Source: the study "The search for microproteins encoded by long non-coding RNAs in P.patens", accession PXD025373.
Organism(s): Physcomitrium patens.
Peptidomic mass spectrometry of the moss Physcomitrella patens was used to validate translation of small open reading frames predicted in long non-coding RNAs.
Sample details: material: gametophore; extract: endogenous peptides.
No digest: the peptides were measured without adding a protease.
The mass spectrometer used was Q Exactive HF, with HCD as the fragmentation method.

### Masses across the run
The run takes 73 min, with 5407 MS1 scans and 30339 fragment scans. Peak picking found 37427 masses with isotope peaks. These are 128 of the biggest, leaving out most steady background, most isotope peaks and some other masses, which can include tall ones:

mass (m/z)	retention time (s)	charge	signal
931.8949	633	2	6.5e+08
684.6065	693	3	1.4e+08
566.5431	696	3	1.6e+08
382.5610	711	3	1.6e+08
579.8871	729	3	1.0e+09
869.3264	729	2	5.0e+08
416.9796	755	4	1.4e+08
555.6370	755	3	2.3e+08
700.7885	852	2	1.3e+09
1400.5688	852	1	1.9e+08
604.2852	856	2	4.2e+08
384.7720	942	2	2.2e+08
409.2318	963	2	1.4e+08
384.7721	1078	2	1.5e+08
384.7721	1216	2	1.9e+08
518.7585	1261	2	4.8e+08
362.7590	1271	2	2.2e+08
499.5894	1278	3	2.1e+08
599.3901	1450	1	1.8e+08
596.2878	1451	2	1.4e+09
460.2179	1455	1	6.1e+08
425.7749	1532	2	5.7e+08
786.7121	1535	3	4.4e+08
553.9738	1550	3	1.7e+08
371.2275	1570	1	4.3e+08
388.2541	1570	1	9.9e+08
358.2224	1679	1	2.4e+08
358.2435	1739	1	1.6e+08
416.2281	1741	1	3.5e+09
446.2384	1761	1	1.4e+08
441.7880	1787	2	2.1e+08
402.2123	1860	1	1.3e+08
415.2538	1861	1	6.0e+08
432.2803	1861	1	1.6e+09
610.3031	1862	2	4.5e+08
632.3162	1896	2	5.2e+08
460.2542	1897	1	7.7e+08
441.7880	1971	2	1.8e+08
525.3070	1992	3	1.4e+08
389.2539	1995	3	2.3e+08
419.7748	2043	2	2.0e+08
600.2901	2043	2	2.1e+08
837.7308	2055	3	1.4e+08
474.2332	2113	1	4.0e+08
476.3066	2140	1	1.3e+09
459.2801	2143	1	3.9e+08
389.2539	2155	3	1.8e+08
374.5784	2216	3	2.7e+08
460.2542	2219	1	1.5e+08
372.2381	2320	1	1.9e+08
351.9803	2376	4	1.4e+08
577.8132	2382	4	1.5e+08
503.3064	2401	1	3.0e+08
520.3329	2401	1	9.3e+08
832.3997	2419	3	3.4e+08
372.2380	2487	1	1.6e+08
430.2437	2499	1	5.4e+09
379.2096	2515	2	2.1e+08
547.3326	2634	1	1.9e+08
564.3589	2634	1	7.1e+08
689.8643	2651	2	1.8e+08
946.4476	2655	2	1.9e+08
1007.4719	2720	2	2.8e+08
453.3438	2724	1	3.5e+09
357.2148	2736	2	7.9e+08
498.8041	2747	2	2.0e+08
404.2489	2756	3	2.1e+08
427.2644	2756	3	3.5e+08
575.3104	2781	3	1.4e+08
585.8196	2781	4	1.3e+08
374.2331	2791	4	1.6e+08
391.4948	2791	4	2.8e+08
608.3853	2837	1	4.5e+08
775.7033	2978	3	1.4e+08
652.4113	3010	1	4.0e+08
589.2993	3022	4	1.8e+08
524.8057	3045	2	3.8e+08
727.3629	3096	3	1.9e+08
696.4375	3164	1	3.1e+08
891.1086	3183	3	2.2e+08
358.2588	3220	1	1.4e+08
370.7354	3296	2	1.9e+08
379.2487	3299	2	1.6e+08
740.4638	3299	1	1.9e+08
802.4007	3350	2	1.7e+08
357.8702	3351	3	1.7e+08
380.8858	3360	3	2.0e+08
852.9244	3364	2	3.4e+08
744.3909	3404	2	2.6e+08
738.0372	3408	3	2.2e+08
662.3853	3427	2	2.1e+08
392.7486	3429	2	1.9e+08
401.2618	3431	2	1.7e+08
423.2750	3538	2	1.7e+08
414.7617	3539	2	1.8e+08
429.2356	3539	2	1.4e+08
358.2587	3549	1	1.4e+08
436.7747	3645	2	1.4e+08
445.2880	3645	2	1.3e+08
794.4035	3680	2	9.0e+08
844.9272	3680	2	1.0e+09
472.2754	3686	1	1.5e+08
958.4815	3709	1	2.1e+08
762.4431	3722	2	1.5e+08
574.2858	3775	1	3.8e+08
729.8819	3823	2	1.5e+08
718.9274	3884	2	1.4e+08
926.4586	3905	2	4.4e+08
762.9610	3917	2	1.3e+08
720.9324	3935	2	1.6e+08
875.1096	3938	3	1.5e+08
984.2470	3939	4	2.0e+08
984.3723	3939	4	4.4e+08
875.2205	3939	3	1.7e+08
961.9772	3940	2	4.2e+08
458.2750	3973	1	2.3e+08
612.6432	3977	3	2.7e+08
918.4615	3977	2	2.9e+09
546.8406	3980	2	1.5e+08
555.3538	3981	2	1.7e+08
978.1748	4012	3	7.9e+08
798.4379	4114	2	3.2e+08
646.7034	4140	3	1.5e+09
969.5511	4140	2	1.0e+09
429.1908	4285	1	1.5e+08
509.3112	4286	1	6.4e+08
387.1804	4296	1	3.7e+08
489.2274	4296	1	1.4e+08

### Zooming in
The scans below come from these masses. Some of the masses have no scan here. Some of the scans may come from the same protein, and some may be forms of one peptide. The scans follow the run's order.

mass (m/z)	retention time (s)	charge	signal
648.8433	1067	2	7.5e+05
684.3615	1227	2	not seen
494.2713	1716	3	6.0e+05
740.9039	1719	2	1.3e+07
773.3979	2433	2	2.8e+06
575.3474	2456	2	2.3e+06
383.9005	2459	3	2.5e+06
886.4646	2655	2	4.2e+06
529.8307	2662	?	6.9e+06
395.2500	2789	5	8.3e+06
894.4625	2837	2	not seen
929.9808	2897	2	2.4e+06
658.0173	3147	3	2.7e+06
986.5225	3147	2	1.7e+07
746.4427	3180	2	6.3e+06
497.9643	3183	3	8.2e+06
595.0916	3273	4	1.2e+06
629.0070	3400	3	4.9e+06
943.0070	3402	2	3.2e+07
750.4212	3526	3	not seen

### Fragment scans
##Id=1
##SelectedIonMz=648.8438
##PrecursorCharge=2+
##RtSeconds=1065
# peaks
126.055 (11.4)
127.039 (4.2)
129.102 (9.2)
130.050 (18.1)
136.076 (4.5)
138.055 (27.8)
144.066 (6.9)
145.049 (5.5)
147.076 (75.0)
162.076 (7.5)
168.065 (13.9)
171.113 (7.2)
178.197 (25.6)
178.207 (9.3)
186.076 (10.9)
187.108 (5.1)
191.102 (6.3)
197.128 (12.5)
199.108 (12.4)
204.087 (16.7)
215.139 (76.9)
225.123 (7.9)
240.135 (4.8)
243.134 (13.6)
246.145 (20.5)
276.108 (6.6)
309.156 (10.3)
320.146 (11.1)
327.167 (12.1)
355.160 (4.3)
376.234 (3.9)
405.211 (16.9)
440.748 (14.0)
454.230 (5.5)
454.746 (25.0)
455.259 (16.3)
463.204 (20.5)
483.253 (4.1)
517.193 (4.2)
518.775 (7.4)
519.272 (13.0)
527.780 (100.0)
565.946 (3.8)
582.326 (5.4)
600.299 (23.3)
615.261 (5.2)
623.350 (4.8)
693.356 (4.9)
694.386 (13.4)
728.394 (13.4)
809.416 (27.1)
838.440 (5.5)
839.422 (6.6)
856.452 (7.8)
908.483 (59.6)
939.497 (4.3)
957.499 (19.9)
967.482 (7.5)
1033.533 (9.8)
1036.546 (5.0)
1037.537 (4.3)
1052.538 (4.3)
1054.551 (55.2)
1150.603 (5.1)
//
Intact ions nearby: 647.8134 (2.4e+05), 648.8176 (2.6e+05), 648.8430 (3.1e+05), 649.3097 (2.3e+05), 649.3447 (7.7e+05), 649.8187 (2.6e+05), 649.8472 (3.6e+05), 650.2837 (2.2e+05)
Assignment: EIPTQKPAADVQ (prob. 99%)
Protein: Uncharacterized protein (LOC112291799, A0A2K1JIX3)
What each peak is:
147.076 y_1
246.145 y_2
600.299 y_6
728.394 y_7
856.452 y_8
957.499 y_9
1054.551 y_10
527.780 y_10++
243.134 b_2
1150.603 b_11
130.050 y_1-NH3
838.440 y_8-H2O
839.422 y_8-NH3
939.497 y_9-H2O
1036.546 y_10-H2O
518.775 y_10-H2O++
519.272 y_10-NH3++
225.123 b_2-H2O
1033.533 b_10-H2O
215.139 a_2
171.113 int(PT-CO)
199.108 int(PT)
240.135 int(PAA)
309.156 int(PTQ-H2O)
327.167 int(PTQ)
355.160 int(PAAD)
454.230 int(PAADV)
455.259 int(PTQK)
623.350 int(PTQKPA)

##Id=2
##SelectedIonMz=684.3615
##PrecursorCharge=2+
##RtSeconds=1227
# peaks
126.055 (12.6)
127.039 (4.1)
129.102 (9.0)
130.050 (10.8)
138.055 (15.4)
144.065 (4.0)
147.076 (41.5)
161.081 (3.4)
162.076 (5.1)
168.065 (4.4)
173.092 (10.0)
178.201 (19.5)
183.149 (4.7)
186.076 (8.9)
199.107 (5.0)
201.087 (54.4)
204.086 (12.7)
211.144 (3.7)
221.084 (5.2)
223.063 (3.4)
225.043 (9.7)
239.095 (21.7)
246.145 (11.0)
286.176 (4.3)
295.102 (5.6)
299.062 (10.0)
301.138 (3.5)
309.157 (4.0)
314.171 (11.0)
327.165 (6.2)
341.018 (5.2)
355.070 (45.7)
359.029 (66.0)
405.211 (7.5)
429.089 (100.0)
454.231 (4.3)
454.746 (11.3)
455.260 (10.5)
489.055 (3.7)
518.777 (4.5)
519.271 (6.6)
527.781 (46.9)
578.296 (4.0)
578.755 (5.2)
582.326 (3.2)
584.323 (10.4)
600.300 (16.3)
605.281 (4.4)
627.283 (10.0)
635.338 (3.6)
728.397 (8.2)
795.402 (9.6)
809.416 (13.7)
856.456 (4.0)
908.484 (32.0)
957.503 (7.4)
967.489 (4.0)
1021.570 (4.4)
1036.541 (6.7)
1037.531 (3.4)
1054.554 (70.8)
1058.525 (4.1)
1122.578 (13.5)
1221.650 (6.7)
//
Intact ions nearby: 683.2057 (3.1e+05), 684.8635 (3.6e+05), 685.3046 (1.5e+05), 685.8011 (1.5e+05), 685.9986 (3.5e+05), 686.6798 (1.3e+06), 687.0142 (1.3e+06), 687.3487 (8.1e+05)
Against scan 1, the neutral mass is about 71.04 Da heavier. Shared peaks include that scan's y_1, y_2, y_6, y_7, y_8, y_9, y_10 and y_10++. Moved by the same mass: scan 1's b_2 to 314.171 (b_3 here), b_11 to 1221.650 (b_12 here).
Assignment: AEIPTQKPAADVQ (prob. 99%)
Protein: Uncharacterized protein (LOC112291799, A0A2K1JIX3)
What each peak is:
147.076 y_1
246.145 y_2
600.300 y_6
728.397 y_7
856.456 y_8
957.503 y_9
1054.554 y_10
527.781 y_10++
584.323 y_11++
201.087 b_2
314.171 b_3
1122.578 b_11
1221.650 b_12
130.050 y_1-NH3
1036.541 y_10-H2O
1037.531 y_10-NH3
518.777 y_10-H2O++
519.271 y_10-NH3++
173.092 a_2
286.176 a_3
309.157 int(PTQ-H2O)
327.165 int(PTQ)
454.231 int(PAADV)
455.260 int(PTQK)

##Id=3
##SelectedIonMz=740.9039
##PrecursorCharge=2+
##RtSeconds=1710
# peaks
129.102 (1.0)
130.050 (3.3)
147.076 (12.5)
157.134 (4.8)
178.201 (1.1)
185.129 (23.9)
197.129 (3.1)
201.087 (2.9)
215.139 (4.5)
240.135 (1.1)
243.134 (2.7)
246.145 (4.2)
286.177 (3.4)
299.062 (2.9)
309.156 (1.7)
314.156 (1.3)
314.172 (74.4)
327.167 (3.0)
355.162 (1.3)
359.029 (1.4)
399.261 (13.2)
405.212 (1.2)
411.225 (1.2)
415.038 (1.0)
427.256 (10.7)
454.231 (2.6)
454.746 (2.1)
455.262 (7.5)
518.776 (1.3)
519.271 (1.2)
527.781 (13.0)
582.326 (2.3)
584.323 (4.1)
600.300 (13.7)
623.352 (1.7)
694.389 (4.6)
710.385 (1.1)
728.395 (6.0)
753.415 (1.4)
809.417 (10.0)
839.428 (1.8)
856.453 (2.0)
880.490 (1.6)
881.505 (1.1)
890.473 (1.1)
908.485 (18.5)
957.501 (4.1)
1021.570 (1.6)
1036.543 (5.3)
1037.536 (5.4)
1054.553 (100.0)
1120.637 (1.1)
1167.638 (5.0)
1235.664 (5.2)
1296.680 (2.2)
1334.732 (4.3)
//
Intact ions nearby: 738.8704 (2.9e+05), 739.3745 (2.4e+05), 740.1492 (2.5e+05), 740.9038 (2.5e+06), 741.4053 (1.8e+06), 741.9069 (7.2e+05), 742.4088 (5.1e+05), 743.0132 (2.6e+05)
Relative to scan 2, this peptide measures about 113.08 Da heavier. Recurring here: that scan's y_2, y_6, y_7, y_8, y_9, y_10, y_10++ and y_11++. Shifted by that mass: that scan's b_2 to 314.172 (b_3 here), b_3 to 427.256 (b_4 here), b_11 to 1235.664 (b_12 here), b_12 to 1334.732 (b_13 here).
Assignment: IAEIPTQKPAADVQ (prob. 99%)
Protein: Uncharacterized protein (LOC112291799, A0A2K1JIX3)
What each peak is:
147.076 y_1
246.145 y_2
600.300 y_6
728.395 y_7
856.453 y_8
957.501 y_9
1054.553 y_10
527.781 y_10++
1167.638 y_11
584.323 y_11++
1296.680 y_12
185.129 b_2
314.172 b_3
427.256 b_4
753.415 b_7
881.505 b_8
1120.637 b_11
1235.664 b_12
1334.732 b_13
130.050 y_1-NH3
710.385 y_7-H2O
839.428 y_8-NH3
1036.543 y_10-H2O
1037.536 y_10-NH3
518.776 y_10-H2O++
519.271 y_10-NH3++
157.134 a_2
286.177 a_3
399.261 a_4
201.087 int(AE)
215.139 int(EI-CO)
240.135 int(PAA)
243.134 int(EI)
309.156 int(PTQ-H2O)
327.167 int(PTQ)
355.162 int(PAAD)
411.225 int(AEIP)
454.231 int(PAADV)
455.262 int(PTQK)
623.352 int(PTQKPA)

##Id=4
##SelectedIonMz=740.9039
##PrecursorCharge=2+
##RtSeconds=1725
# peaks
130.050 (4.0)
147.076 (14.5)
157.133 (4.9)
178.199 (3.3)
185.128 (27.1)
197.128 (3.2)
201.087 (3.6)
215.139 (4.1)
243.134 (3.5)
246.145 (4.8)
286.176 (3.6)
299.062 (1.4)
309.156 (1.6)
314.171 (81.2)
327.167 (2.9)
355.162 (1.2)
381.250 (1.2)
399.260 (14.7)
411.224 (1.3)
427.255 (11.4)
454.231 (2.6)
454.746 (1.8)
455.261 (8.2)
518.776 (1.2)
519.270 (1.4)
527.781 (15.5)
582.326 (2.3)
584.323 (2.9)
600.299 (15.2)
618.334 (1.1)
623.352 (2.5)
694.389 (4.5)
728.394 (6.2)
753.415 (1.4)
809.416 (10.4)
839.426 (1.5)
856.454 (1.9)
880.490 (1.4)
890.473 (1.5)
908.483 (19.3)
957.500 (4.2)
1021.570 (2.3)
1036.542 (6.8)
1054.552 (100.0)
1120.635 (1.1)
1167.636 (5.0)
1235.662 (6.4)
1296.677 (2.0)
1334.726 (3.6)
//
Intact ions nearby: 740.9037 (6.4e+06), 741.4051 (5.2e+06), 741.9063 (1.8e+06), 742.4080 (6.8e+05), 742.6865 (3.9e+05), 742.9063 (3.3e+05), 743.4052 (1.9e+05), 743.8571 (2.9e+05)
The same precursor as scan 3 and at about the same time. Shared peaks include scan 3's y_7, y_8, y_9, y_10, y_10++, y_11, y_11++ and y_12.
Assignment: IAEIPTQKPAADVQ (prob. 99%)
Protein: Uncharacterized protein (LOC112291799, A0A2K1JIX3)
What each peak is:
147.076 y_1
246.145 y_2
600.299 y_6
728.394 y_7
856.454 y_8
957.500 y_9
1054.552 y_10
527.781 y_10++
1167.636 y_11
584.323 y_11++
1296.677 y_12
185.128 b_2
314.171 b_3
427.255 b_4
753.415 b_7
1120.635 b_11
1235.662 b_12
618.334 b_12++
1334.726 b_13
130.050 y_1-NH3
839.426 y_8-NH3
1036.542 y_10-H2O
518.776 y_10-H2O++
519.270 y_10-NH3++
157.133 a_2
286.176 a_3
399.260 a_4
201.087 int(AE)
215.139 int(EI-CO)
243.134 int(EI)
309.156 int(PTQ-H2O)
327.167 int(PTQ)
355.162 int(PAAD)
411.224 int(AEIP)
454.231 int(PAADV)
455.261 int(PTQK)
623.352 int(PTQKPA)

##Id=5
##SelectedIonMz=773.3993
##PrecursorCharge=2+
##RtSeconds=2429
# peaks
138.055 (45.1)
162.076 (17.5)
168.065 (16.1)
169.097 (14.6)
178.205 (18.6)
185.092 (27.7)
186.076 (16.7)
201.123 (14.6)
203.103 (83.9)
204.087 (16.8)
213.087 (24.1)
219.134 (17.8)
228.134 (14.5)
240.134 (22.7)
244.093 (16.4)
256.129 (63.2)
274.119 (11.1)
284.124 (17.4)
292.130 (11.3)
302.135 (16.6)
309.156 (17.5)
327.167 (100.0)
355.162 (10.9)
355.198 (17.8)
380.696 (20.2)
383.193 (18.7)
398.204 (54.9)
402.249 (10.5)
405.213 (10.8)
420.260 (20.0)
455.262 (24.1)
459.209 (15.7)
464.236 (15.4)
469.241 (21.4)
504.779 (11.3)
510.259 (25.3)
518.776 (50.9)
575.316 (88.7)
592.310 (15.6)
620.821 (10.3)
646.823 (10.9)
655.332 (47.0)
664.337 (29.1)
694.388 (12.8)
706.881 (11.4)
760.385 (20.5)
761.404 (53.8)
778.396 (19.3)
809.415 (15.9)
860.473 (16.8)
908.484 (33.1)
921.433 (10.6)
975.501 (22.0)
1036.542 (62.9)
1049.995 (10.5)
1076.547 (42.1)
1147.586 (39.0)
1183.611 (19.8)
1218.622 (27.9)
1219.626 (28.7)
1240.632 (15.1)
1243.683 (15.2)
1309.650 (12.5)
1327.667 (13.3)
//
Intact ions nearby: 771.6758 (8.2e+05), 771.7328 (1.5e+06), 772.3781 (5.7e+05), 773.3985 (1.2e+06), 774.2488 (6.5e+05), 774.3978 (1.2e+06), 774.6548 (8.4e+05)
Assignment: PTQKPAADVQFGSLS (prob. 99%)
Protein: Uncharacterized protein (LOC112291799, A0A2K1JIX3)
What each peak is:
219.134 y_2
510.259 y_5
1219.626 y_12
327.167 b_3
455.262 b_4
694.388 b_7
809.415 b_8
405.213 b_8++
908.484 b_9
1036.542 b_10
518.776 b_10++
1183.611 b_11
592.310 b_11++
1240.632 b_12
620.821 b_12++
1327.667 b_13
664.337 b_13++
201.123 y_2-H2O
309.156 b_3-H2O
1309.650 b_13-H2O
655.332 b_13-H2O++
240.134 int(PAA)
274.119 int(FGS-H2O)
292.130 int(FGS)
355.162 int(PAAD)

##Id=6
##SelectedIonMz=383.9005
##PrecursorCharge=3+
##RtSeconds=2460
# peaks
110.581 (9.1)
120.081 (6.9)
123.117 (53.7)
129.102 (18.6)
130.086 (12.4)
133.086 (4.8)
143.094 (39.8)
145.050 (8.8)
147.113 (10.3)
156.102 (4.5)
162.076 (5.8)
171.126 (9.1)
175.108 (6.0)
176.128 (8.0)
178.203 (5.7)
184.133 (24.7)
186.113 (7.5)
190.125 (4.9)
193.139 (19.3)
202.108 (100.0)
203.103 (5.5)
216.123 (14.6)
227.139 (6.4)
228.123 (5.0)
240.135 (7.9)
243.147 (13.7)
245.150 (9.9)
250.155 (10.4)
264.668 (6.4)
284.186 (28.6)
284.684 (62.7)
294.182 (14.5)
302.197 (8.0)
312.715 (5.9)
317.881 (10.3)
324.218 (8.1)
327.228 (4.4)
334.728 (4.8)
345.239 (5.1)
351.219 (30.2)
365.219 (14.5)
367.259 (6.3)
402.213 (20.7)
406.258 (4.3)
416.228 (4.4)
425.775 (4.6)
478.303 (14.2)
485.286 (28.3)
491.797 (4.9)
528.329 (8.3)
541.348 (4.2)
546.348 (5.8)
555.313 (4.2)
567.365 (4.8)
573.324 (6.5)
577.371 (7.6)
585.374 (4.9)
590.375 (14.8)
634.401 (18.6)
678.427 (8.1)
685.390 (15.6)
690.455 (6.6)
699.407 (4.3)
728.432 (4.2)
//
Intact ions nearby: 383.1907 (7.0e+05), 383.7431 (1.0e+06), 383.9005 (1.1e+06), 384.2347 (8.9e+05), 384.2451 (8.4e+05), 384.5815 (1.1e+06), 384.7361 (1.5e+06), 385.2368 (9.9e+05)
Assignment: TTEKIVLAFK (prob. 90%)
Protein: Uncharacterized protein (LOC112291799, A0A2K1JIX3)
What each peak is:
147.113 y_1
294.182 y_2
365.219 y_3
478.303 y_4
577.371 y_5
690.455 y_6
203.103 b_2
573.324 b_5
129.102 y_1-H2O
130.086 y_1-NH3
555.313 b_5-H2O
175.108 a_2
120.081 imm(F)

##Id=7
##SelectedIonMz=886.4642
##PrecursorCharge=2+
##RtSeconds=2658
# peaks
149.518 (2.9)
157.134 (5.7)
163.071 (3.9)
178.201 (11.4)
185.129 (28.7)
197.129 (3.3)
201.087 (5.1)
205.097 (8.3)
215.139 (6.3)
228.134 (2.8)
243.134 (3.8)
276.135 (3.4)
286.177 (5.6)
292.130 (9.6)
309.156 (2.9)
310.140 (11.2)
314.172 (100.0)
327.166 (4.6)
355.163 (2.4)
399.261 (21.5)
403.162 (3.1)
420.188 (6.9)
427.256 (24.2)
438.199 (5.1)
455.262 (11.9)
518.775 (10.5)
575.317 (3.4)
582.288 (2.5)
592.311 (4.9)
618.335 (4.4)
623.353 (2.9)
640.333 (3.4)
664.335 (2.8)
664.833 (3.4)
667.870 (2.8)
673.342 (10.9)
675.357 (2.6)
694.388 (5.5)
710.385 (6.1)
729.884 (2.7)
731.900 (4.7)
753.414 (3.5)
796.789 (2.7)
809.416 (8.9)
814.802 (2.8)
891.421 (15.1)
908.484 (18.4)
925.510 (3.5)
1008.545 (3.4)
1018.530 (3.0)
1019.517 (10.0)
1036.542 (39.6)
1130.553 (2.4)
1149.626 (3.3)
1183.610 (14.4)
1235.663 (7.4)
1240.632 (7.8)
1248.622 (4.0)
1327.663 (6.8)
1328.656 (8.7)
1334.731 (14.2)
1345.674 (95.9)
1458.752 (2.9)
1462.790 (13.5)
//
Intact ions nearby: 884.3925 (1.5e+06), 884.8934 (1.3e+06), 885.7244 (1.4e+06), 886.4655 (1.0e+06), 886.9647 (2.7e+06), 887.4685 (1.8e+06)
Relative to scan 3, the neutral mass is about 291.12 Da heavier. Recurring here: that scan's b_2, b_3, b_4, b_7, b_12 and b_13. Shifted by that mass: that scan's y_1 to 438.199 (y_4 here), y_6 to 891.421 (y_9 here), y_7 to 1019.517 (y_10 here), y_9 to 1248.622 (y_12 here), y_10 to 1345.674 (y_13 here).
Assignment: IAEIPTQKPAADVQFGS (prob. 99%)
Protein: Uncharacterized protein (LOC112291799, A0A2K1JIX3)
What each peak is:
163.071 y_2
310.140 y_3
438.199 y_4
891.421 y_9
1019.517 y_10
1248.622 y_12
1345.674 y_13
673.342 y_13++
1458.752 y_14
729.884 y_14++
185.129 b_2
314.172 b_3
427.256 b_4
753.414 b_7
1235.663 b_12
618.335 b_12++
1334.731 b_13
667.870 b_13++
1462.790 b_14
731.900 b_14++
292.130 y_3-H2O
420.188 y_4-H2O
1130.553 y_11-NH3
1327.663 y_13-H2O
1328.656 y_13-NH3
664.335 y_13-H2O++
664.833 y_13-NH3++
157.134 a_2
286.177 a_3
399.261 a_4
201.087 int(AE)
205.097 int(FG)
215.139 int(EI-CO)
228.134 int(VQ)
243.134 int(EI)
276.135 int(QF)
309.156 int(PTQ-H2O)
327.166 int(PTQ)
355.163 int(PAAD)
455.262 int(PTQK)
582.288 int(PAADVQ)
623.353 int(PTQKPA)

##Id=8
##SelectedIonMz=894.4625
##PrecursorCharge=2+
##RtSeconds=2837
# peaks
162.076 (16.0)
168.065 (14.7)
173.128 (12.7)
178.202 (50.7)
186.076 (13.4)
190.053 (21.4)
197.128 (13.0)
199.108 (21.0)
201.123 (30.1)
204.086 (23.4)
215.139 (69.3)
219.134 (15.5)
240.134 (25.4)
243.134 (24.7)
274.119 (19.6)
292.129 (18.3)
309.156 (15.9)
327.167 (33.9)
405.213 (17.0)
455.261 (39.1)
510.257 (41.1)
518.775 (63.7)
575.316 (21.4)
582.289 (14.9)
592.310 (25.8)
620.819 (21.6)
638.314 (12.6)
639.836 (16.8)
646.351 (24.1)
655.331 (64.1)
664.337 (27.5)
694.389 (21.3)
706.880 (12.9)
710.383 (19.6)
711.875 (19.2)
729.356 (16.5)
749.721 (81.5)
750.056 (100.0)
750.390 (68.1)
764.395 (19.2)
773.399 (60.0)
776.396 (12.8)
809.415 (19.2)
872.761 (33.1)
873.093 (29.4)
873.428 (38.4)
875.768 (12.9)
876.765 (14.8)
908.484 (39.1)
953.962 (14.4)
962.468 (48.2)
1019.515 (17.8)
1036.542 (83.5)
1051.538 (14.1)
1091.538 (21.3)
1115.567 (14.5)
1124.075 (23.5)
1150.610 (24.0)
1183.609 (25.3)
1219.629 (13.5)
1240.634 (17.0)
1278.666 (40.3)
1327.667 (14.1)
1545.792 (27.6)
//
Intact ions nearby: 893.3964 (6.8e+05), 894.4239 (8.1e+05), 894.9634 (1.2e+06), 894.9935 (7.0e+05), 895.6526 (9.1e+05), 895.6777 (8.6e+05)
Relative to scan 5, the neutral mass is about 242.13 Da heavier. Recurring here: scan 5's y_2, y_5 and y_12. Moved by the same mass, divided by the ion's charge: that scan's b_8 to 1051.538 (b_10 here), b_9 to 1150.610 (b_11 here), b_10 to 1278.666 (b_12 here), b_10++ to 639.836 (b_12++ here).
Assignment: EIPTQKPAADVQFGSLS (prob. 90%)
Protein: Uncharacterized protein (LOC112291799, A0A2K1JIX3)
What each peak is:
219.134 y_2
510.257 y_5
638.314 y_6
1091.538 y_11
1219.629 y_12
1545.792 y_15
773.399 y_15++
243.134 b_2
1051.538 b_10
1150.610 b_11
1278.666 b_12
639.836 b_12++
201.123 y_2-H2O
764.395 y_15-H2O++
776.396 b_15-H2O++
215.139 a_2
240.134 int(PAA)
274.119 int(FGS-H2O)
292.129 int(FGS)
309.156 int(PTQ-H2O)
327.167 int(PTQ)
405.213 int(FGSL)
455.261 int(PTQK)
582.289 int(PAADVQ)

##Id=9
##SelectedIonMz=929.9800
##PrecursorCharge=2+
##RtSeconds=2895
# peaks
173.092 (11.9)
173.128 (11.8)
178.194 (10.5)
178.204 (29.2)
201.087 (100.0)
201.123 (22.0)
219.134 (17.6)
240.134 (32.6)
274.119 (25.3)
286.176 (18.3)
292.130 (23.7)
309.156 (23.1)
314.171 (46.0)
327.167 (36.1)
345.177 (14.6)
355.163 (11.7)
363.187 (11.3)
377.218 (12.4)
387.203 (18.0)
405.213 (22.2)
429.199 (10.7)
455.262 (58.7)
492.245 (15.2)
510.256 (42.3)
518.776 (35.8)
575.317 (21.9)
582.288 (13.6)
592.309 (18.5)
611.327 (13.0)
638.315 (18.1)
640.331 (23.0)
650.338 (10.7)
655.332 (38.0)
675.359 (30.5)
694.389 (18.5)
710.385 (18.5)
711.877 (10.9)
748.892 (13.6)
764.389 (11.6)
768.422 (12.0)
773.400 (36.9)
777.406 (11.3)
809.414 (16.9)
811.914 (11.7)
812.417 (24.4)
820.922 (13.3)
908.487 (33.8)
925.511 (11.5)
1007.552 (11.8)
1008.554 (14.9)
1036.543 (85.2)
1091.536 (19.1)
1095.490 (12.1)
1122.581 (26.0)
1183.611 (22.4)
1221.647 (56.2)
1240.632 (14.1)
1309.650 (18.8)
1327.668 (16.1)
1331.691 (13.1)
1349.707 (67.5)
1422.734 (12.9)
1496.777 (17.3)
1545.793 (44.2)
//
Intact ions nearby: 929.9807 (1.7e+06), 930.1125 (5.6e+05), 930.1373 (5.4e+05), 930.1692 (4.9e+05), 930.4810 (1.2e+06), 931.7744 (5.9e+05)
Compared with scan 8, this peptide measures about 71.04 Da heavier. Shared peaks include that scan's y_2, y_5, y_6, y_11, y_15 and y_15++. Shifted by that mass, divided by the ion's charge: that scan's b_2 to 314.171 (b_3 here), b_10 to 1122.581 (b_11 here), b_11 to 1221.647 (b_12 here), b_12 to 1349.707 (b_13 here), b_12++ to 675.359 (b_13++ here).
Assignment: AEIPTQKPAADVQFGSLS (prob. 99%)
Protein: Uncharacterized protein (LOC112291799, A0A2K1JIX3)
What each peak is:
219.134 y_2
363.187 y_4
510.256 y_5
638.315 y_6
1091.536 y_11
1545.793 y_15
773.400 y_15++
201.087 b_2
314.171 b_3
640.331 b_6
768.422 b_7
1007.552 b_10
1122.581 b_11
1221.647 b_12
611.327 b_12++
1349.707 b_13
675.359 b_13++
1496.777 b_14
748.892 b_14++
777.406 b_15++
820.922 b_16++
201.123 y_2-H2O
345.177 y_4-H2O
492.245 y_5-H2O
764.389 y_15-H2O++
1331.691 b_13-H2O
811.914 b_16-H2O++
173.092 a_2
286.176 a_3
240.134 int(PAA)
274.119 int(FGS-H2O)
292.130 int(FGS)
309.156 int(PTQ-H2O)
327.167 int(PTQ)
355.163 int(PAAD)
405.213 int(FGSL)
455.262 int(PTQK)
582.288 int(PAADVQ)
1008.554 b_10 iso1

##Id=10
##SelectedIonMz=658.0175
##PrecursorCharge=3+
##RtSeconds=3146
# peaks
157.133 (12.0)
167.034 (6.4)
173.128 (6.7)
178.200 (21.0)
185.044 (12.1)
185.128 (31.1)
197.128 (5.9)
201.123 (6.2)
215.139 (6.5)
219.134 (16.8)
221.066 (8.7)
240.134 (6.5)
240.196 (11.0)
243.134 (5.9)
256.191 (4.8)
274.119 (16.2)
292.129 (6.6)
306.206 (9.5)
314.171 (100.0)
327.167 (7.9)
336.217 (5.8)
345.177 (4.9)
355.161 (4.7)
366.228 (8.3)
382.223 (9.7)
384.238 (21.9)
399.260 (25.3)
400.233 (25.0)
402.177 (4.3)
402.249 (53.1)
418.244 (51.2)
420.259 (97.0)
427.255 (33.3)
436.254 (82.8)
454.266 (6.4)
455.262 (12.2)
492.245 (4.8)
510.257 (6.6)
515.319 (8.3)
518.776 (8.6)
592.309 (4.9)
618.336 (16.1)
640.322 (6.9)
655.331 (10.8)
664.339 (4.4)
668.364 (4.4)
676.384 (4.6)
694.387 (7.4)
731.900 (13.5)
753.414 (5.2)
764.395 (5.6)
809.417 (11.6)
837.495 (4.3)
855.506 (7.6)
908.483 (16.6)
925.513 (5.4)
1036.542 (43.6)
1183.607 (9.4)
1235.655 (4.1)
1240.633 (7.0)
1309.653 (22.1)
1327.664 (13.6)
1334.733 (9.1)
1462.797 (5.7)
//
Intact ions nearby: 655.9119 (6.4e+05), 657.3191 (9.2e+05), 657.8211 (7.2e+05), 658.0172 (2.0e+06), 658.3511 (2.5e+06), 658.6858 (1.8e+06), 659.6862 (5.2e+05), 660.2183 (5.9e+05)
Against scan 9, the neutral mass is about 113.09 Da heavier. The peaks in common include scan 9's y_2 and y_5. Shifted by that mass: scan 9's b_2 to 314.171 (b_3 here), b_3 to 427.255 (b_4 here), b_6 to 753.414 (b_7 here), b_11 to 1235.655 (b_12 here), b_12 to 1334.733 (b_13 here).
Assignment: IAEIPTQKPAADVQFGSLS (prob. 90%)
Protein: Uncharacterized protein (LOC112291799, A0A2K1JIX3)
What each peak is:
219.134 y_2
510.257 y_5
185.128 b_2
314.171 b_3
427.255 b_4
753.414 b_7
1235.655 b_12
618.336 b_12++
1334.733 b_13
1462.797 b_14
731.900 b_14++
201.123 y_2-H2O
345.177 y_4-H2O
492.245 y_5-H2O
764.395 y_15-H2O++
157.133 a_2
399.260 a_4
240.134 int(PAA)
274.119 int(FGS-H2O)
292.129 int(FGS)
327.167 int(PTQ)
355.161 int(PAAD)
455.262 int(PTQK)

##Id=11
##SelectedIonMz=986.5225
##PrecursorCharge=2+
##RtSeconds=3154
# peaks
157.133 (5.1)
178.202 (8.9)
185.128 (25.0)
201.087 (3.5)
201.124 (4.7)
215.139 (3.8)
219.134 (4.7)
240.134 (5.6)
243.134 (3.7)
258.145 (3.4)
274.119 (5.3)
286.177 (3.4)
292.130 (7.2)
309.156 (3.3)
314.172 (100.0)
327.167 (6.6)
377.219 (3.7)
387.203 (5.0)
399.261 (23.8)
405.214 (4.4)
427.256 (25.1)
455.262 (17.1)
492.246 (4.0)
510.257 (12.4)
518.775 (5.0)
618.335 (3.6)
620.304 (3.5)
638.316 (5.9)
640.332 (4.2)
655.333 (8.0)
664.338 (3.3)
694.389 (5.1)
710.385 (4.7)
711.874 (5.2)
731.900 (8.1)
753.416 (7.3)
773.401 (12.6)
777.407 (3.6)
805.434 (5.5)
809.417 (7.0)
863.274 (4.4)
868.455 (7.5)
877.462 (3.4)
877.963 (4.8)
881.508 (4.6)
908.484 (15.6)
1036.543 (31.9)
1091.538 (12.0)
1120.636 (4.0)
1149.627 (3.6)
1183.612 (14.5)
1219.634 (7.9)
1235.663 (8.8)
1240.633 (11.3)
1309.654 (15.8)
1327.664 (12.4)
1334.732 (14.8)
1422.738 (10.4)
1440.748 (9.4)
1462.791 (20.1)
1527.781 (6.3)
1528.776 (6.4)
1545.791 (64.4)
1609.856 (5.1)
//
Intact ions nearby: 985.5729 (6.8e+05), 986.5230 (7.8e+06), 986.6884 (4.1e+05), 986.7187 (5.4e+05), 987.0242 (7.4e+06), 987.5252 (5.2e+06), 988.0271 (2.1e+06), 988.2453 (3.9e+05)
Same neutral mass as scan 10, at another charge and at about the same time. Recurring here: that scan's b_7, b_12, b_12++, b_13, b_14, b_14++, y_2 and y_5.
Assignment: IAEIPTQKPAADVQFGSLS (prob. 99%)
Protein: Uncharacterized protein (LOC112291799, A0A2K1JIX3)
What each peak is:
219.134 y_2
510.257 y_5
638.316 y_6
1091.538 y_11
1219.634 y_12
1545.791 y_15
773.401 y_15++
185.128 b_2
314.172 b_3
427.256 b_4
753.416 b_7
881.508 b_8
1120.636 b_11
1235.663 b_12
618.335 b_12++
1334.732 b_13
1462.791 b_14
731.900 b_14++
1609.856 b_15
805.434 b_15++
877.462 b_17++
201.124 y_2-H2O
492.246 y_5-H2O
620.304 y_6-H2O
1527.781 y_15-H2O
1528.776 y_15-NH3
868.455 b_17-H2O++
157.133 a_2
286.177 a_3
399.261 a_4
201.087 int(AE)
215.139 int(EI-CO)
240.134 int(PAA)
243.134 int(EI)
258.145 int(GSL)
274.119 int(FGS-H2O)
292.130 int(FGS)
309.156 int(PTQ-H2O)
327.167 int(PTQ)
405.214 int(FGSL)
455.262 int(PTQK)
877.963 b_17++ iso1

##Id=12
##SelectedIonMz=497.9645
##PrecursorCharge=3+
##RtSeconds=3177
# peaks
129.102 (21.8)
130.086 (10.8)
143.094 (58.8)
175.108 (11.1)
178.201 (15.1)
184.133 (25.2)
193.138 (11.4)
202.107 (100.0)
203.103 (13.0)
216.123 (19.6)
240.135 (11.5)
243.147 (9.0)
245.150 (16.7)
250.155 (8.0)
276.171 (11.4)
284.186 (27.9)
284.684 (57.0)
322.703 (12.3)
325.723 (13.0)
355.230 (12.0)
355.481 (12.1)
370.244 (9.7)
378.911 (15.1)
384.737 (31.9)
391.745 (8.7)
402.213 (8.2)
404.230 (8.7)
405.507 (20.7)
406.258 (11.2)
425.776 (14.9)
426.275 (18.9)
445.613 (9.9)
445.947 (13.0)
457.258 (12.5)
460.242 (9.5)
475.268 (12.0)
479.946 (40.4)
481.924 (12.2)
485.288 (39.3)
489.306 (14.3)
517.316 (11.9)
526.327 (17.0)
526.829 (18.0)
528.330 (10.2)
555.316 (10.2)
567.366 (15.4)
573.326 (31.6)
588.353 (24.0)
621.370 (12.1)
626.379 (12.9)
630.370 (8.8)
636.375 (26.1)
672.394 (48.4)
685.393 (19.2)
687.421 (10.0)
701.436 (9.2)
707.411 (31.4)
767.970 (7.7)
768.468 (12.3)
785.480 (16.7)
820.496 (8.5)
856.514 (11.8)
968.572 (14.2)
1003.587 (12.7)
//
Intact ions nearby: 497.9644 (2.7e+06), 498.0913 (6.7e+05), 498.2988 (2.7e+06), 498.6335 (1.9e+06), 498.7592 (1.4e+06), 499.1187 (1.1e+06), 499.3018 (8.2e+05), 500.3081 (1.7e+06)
Compared with scan 6, this peptide measures about 342.19 Da heavier. Shared peaks include that scan's b_2 and b_5. Shifted by that mass: scan 6's y_1 to 489.306 (y_4 here), y_2 to 636.375 (y_5 here), y_3 to 707.411 (y_6 here), y_4 to 820.496 (y_7 here).
Assignment: TTEKIVLAFKQIT (prob. 99%)
Protein: Uncharacterized protein (LOC112291799, A0A2K1JIX3)
What each peak is:
489.306 y_4
636.375 y_5
707.411 y_6
820.496 y_7
203.103 b_2
460.242 b_4
573.326 b_5
672.394 b_6
785.480 b_7
856.514 b_8
1003.587 b_9
630.370 b_11++
555.316 b_5-H2O
621.370 b_11-H2O++
175.108 a_2
370.244 int(KQI)
404.230 int(FKQ)
475.268 int(AFKQ)
517.316 int(FKQI)

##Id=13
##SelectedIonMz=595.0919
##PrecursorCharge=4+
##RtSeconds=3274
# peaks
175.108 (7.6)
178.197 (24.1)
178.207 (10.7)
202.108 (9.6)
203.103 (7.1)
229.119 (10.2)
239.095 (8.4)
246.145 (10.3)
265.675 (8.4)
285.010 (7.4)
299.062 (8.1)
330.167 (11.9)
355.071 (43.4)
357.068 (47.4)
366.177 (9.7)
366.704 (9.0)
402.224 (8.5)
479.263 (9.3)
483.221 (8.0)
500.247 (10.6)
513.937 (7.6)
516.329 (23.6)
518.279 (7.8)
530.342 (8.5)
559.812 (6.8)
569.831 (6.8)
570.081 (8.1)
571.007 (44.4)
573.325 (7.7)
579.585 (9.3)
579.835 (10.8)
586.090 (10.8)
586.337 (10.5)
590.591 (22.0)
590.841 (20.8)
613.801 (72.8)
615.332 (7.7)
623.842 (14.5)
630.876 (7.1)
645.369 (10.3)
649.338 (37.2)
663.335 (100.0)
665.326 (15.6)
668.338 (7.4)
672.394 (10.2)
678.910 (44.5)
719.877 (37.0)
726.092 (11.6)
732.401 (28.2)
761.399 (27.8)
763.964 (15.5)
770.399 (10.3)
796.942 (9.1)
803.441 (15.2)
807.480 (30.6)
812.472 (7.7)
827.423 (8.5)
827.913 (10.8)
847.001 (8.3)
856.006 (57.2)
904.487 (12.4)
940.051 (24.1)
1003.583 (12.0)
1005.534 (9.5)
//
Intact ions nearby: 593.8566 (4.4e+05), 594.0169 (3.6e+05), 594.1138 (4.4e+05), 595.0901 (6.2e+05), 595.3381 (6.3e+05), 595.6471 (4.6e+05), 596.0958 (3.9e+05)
Compared with scan 12, this peptide measures about 885.47 Da heavier. The peaks in common include that scan's b_2, b_5, b_6 and b_9.
Assignment: TTEKIVLAFKQITTASDNLRK (prob. 99%)
Protein: Uncharacterized protein (LOC112291799, A0A2K1JIX3)
What each peak is:
530.342 y_4
265.675 y_4++
645.369 y_5
732.401 y_6
366.704 y_6++
803.441 y_7
402.224 y_7++
904.487 y_8
1005.534 y_9
559.812 y_10++
623.842 y_11++
796.942 y_14++
569.831 y_20++++
203.103 b_2
573.325 b_5
672.394 b_6
1003.583 b_9
615.332 y_11-NH3++
175.108 a_2
590.591 precursor-H2O++++
590.841 precursor-NH3++++
570.081 y_20++++ iso1

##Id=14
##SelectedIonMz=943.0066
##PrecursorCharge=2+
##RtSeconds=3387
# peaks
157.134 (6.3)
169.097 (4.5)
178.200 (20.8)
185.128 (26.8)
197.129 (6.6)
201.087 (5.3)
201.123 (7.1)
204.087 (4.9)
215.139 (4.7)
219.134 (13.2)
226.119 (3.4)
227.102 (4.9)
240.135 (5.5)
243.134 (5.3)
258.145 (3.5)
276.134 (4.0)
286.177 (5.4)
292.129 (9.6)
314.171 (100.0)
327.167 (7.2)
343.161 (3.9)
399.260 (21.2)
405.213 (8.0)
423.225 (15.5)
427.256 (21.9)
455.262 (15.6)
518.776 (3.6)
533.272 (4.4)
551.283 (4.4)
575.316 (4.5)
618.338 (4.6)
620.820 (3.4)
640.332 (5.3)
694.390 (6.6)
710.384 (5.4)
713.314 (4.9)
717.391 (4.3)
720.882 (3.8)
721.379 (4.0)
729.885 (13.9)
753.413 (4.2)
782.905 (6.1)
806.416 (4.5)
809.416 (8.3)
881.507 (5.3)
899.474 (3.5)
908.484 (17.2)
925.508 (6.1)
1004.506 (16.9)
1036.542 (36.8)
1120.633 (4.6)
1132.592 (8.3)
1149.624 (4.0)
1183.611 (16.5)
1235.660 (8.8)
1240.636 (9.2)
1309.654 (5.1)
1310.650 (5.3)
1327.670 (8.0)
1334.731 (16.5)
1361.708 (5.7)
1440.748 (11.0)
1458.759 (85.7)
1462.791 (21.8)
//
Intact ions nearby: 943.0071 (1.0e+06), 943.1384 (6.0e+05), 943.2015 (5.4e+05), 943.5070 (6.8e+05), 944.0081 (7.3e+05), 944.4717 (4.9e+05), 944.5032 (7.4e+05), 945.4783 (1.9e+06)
Compared with scan 11, the neutral mass is about 87.03 Da lighter. The peaks in common include that scan's b_4, b_7, b_8, b_11, b_12, b_12++, b_13 and b_14. Moved by the same mass: scan 11's y_5 to 423.225 (y_4 here), y_6 to 551.283 (y_5 here), y_11 to 1004.506 (y_10 here), y_12 to 1132.592 (y_11 here), y_15 to 1458.759 (y_14 here).
Assignment: IAEIPTQKPAADVQFGSL (prob. 99%)
Protein: Uncharacterized protein (LOC112291799, A0A2K1JIX3)
What each peak is:
219.134 y_2
423.225 y_4
551.283 y_5
1004.506 y_10
1132.592 y_11
1361.708 y_13
1458.759 y_14
729.885 y_14++
185.128 b_2
314.171 b_3
427.256 b_4
753.413 b_7
881.507 b_8
1120.633 b_11
1235.660 b_12
618.338 b_12++
1334.731 b_13
1462.791 b_14
201.123 y_2-H2O
258.145 y_3-H2O
405.213 y_4-H2O
533.272 y_5-H2O
1440.748 y_14-H2O
720.882 y_14-H2O++
157.134 a_2
286.177 a_3
399.260 a_4
169.097 int(PA)
201.087 int(AE)
215.139 int(EI-CO)
240.135 int(PAA)
243.134 int(EI)
276.134 int(QF)
292.129 int(FGS)
327.167 int(PTQ)
343.161 int(DVQ)
455.262 int(PTQK)
721.379 y_14-H2O++ iso1

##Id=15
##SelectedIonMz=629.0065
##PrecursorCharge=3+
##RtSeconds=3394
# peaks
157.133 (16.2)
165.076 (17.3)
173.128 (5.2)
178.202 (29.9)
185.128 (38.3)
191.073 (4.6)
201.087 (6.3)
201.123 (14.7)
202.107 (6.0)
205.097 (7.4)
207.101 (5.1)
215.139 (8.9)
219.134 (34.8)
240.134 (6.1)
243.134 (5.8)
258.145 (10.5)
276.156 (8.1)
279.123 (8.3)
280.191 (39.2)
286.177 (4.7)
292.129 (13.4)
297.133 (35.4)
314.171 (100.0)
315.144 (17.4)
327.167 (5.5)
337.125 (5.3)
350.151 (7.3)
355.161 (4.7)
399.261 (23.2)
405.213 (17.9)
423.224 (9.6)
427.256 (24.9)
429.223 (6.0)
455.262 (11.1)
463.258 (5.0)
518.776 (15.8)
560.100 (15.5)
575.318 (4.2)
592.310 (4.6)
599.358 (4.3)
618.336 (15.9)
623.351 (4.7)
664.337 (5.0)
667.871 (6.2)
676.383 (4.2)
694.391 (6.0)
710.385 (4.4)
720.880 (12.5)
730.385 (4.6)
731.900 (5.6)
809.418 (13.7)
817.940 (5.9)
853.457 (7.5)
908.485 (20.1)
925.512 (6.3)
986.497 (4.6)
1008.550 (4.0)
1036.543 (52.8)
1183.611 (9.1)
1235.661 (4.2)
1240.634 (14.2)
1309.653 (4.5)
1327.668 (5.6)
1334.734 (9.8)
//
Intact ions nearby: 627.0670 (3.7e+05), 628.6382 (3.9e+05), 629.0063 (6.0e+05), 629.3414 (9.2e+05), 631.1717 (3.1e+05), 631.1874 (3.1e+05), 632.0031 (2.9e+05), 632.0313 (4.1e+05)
The same neutral mass as scan 14, in a different charge state and at about the same time. Shared peaks include scan 14's b_2, b_3, b_4, b_12, b_12++, b_13, y_2 and y_4.
Assignment: IAEIPTQKPAADVQFGSL (prob. 90%)
Protein: Uncharacterized protein (LOC112291799, A0A2K1JIX3)
What each peak is:
219.134 y_2
276.156 y_3
423.224 y_4
185.128 b_2
314.171 b_3
427.256 b_4
1235.661 b_12
618.336 b_12++
1334.734 b_13
667.871 b_13++
731.900 b_14++
201.123 y_2-H2O
258.145 y_3-H2O
405.213 y_4-H2O
986.497 y_10-H2O
720.880 y_14-H2O++
157.133 a_2
286.177 a_3
399.261 a_4
201.087 int(AE)
205.097 int(FG)
215.139 int(EI-CO)
240.134 int(PAA)
243.134 int(EI)
292.129 int(FGS)
327.167 int(PTQ)
355.161 int(PAAD)
455.262 int(PTQK)
623.351 int(PTQKPA)

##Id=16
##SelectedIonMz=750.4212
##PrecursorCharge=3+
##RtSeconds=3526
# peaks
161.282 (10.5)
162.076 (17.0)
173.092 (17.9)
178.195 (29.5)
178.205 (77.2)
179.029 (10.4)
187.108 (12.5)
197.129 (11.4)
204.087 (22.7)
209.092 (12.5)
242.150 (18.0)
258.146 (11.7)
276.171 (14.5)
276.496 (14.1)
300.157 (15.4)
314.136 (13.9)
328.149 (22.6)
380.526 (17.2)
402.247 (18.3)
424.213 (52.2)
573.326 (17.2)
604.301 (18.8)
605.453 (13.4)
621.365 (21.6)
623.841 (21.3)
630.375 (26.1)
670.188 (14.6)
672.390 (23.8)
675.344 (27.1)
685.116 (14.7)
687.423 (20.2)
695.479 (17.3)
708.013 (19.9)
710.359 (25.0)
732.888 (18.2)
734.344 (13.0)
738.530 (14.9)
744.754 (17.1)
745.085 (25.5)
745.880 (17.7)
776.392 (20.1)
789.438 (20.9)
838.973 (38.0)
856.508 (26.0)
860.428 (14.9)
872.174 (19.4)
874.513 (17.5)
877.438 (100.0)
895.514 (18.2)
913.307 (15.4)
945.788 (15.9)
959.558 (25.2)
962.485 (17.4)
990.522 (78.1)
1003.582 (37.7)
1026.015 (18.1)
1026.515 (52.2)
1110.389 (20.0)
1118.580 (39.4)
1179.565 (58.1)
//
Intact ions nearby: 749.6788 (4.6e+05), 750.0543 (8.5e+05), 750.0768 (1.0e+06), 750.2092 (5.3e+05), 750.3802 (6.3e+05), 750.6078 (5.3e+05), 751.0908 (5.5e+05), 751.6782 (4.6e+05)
Relative to scan 13, the neutral mass is about 128.10 Da lighter. Shared peaks include scan 13's b_5, b_6 and b_9. Moved by the same mass: scan 13's y_4 to 402.247 (y_3 here), y_6 to 604.301 (y_5 here), y_7 to 675.344 (y_6 here), y_8 to 776.392 (y_7 here), y_9 to 877.438 (y_8 here).
Assignment: TTEKIVLAFKQITTASDNLR (prob. 99%)
Protein: Uncharacterized protein (LOC112291799, A0A2K1JIX3)
What each peak is:
402.247 y_3
604.301 y_5
675.344 y_6
776.392 y_7
877.438 y_8
990.522 y_9
1118.580 y_10
623.841 y_11++
732.888 y_13++
789.438 y_14++
838.973 y_15++
895.514 y_16++
959.558 y_17++
573.326 b_5
672.390 b_6
856.508 b_8
1003.582 b_9
630.375 b_11++
314.136 b_3-H2O
621.365 b_11-H2O++
744.754 precursor-NH3+++
173.092 int(TA)
242.150 int(QI)
258.146 int(EK)
276.171 int(FK)
745.085 precursor-NH3+++ iso1

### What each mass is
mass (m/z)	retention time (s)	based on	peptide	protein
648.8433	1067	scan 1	EIPTQKPAADVQ	Uncharacterized protein (A0A2K1JIX3)
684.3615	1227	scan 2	AEIPTQKPAADVQ	Uncharacterized protein (A0A2K1JIX3)
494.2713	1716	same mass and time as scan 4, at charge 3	IAEIPTQKPAADVQ	Uncharacterized protein (A0A2K1JIX3)
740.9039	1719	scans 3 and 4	IAEIPTQKPAADVQ	Uncharacterized protein (A0A2K1JIX3)
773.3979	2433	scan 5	PTQKPAADVQFGSLS	Uncharacterized protein (A0A2K1JIX3)
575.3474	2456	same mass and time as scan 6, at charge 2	TTEKIVLAFK	Uncharacterized protein (A0A2K1JIX3)
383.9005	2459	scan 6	TTEKIVLAFK	Uncharacterized protein (A0A2K1JIX3)
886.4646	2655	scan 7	IAEIPTQKPAADVQFGS	Uncharacterized protein (A0A2K1JIX3)
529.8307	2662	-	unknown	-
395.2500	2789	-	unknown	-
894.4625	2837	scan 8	EIPTQKPAADVQFGSLS	Uncharacterized protein (A0A2K1JIX3)
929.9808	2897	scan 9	AEIPTQKPAADVQFGSLS	Uncharacterized protein (A0A2K1JIX3)
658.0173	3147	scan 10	IAEIPTQKPAADVQFGSLS	Uncharacterized protein (A0A2K1JIX3)
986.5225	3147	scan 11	IAEIPTQKPAADVQFGSLS	Uncharacterized protein (A0A2K1JIX3)
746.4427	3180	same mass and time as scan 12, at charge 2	TTEKIVLAFKQIT	Uncharacterized protein (A0A2K1JIX3)
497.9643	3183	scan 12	TTEKIVLAFKQIT	Uncharacterized protein (A0A2K1JIX3)
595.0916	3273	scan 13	TTEKIVLAFKQITTASDNLRK	Uncharacterized protein (A0A2K1JIX3)
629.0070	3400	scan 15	IAEIPTQKPAADVQFGSL	Uncharacterized protein (A0A2K1JIX3)
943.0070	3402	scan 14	IAEIPTQKPAADVQFGSL	Uncharacterized protein (A0A2K1JIX3)
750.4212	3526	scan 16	TTEKIVLAFKQITTASDNLR	Uncharacterized protein (A0A2K1JIX3)

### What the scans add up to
- Scans 1, 2, 3, 4, 5, 6, 7, 8, 9, 10, 11, 12, 13, 14, 15 and 16: 13 peptides of Uncharacterized protein (LOC112291799, A0A2K1JIX3). These scans cover residues 155-173 and 198-218 of its 543 residues.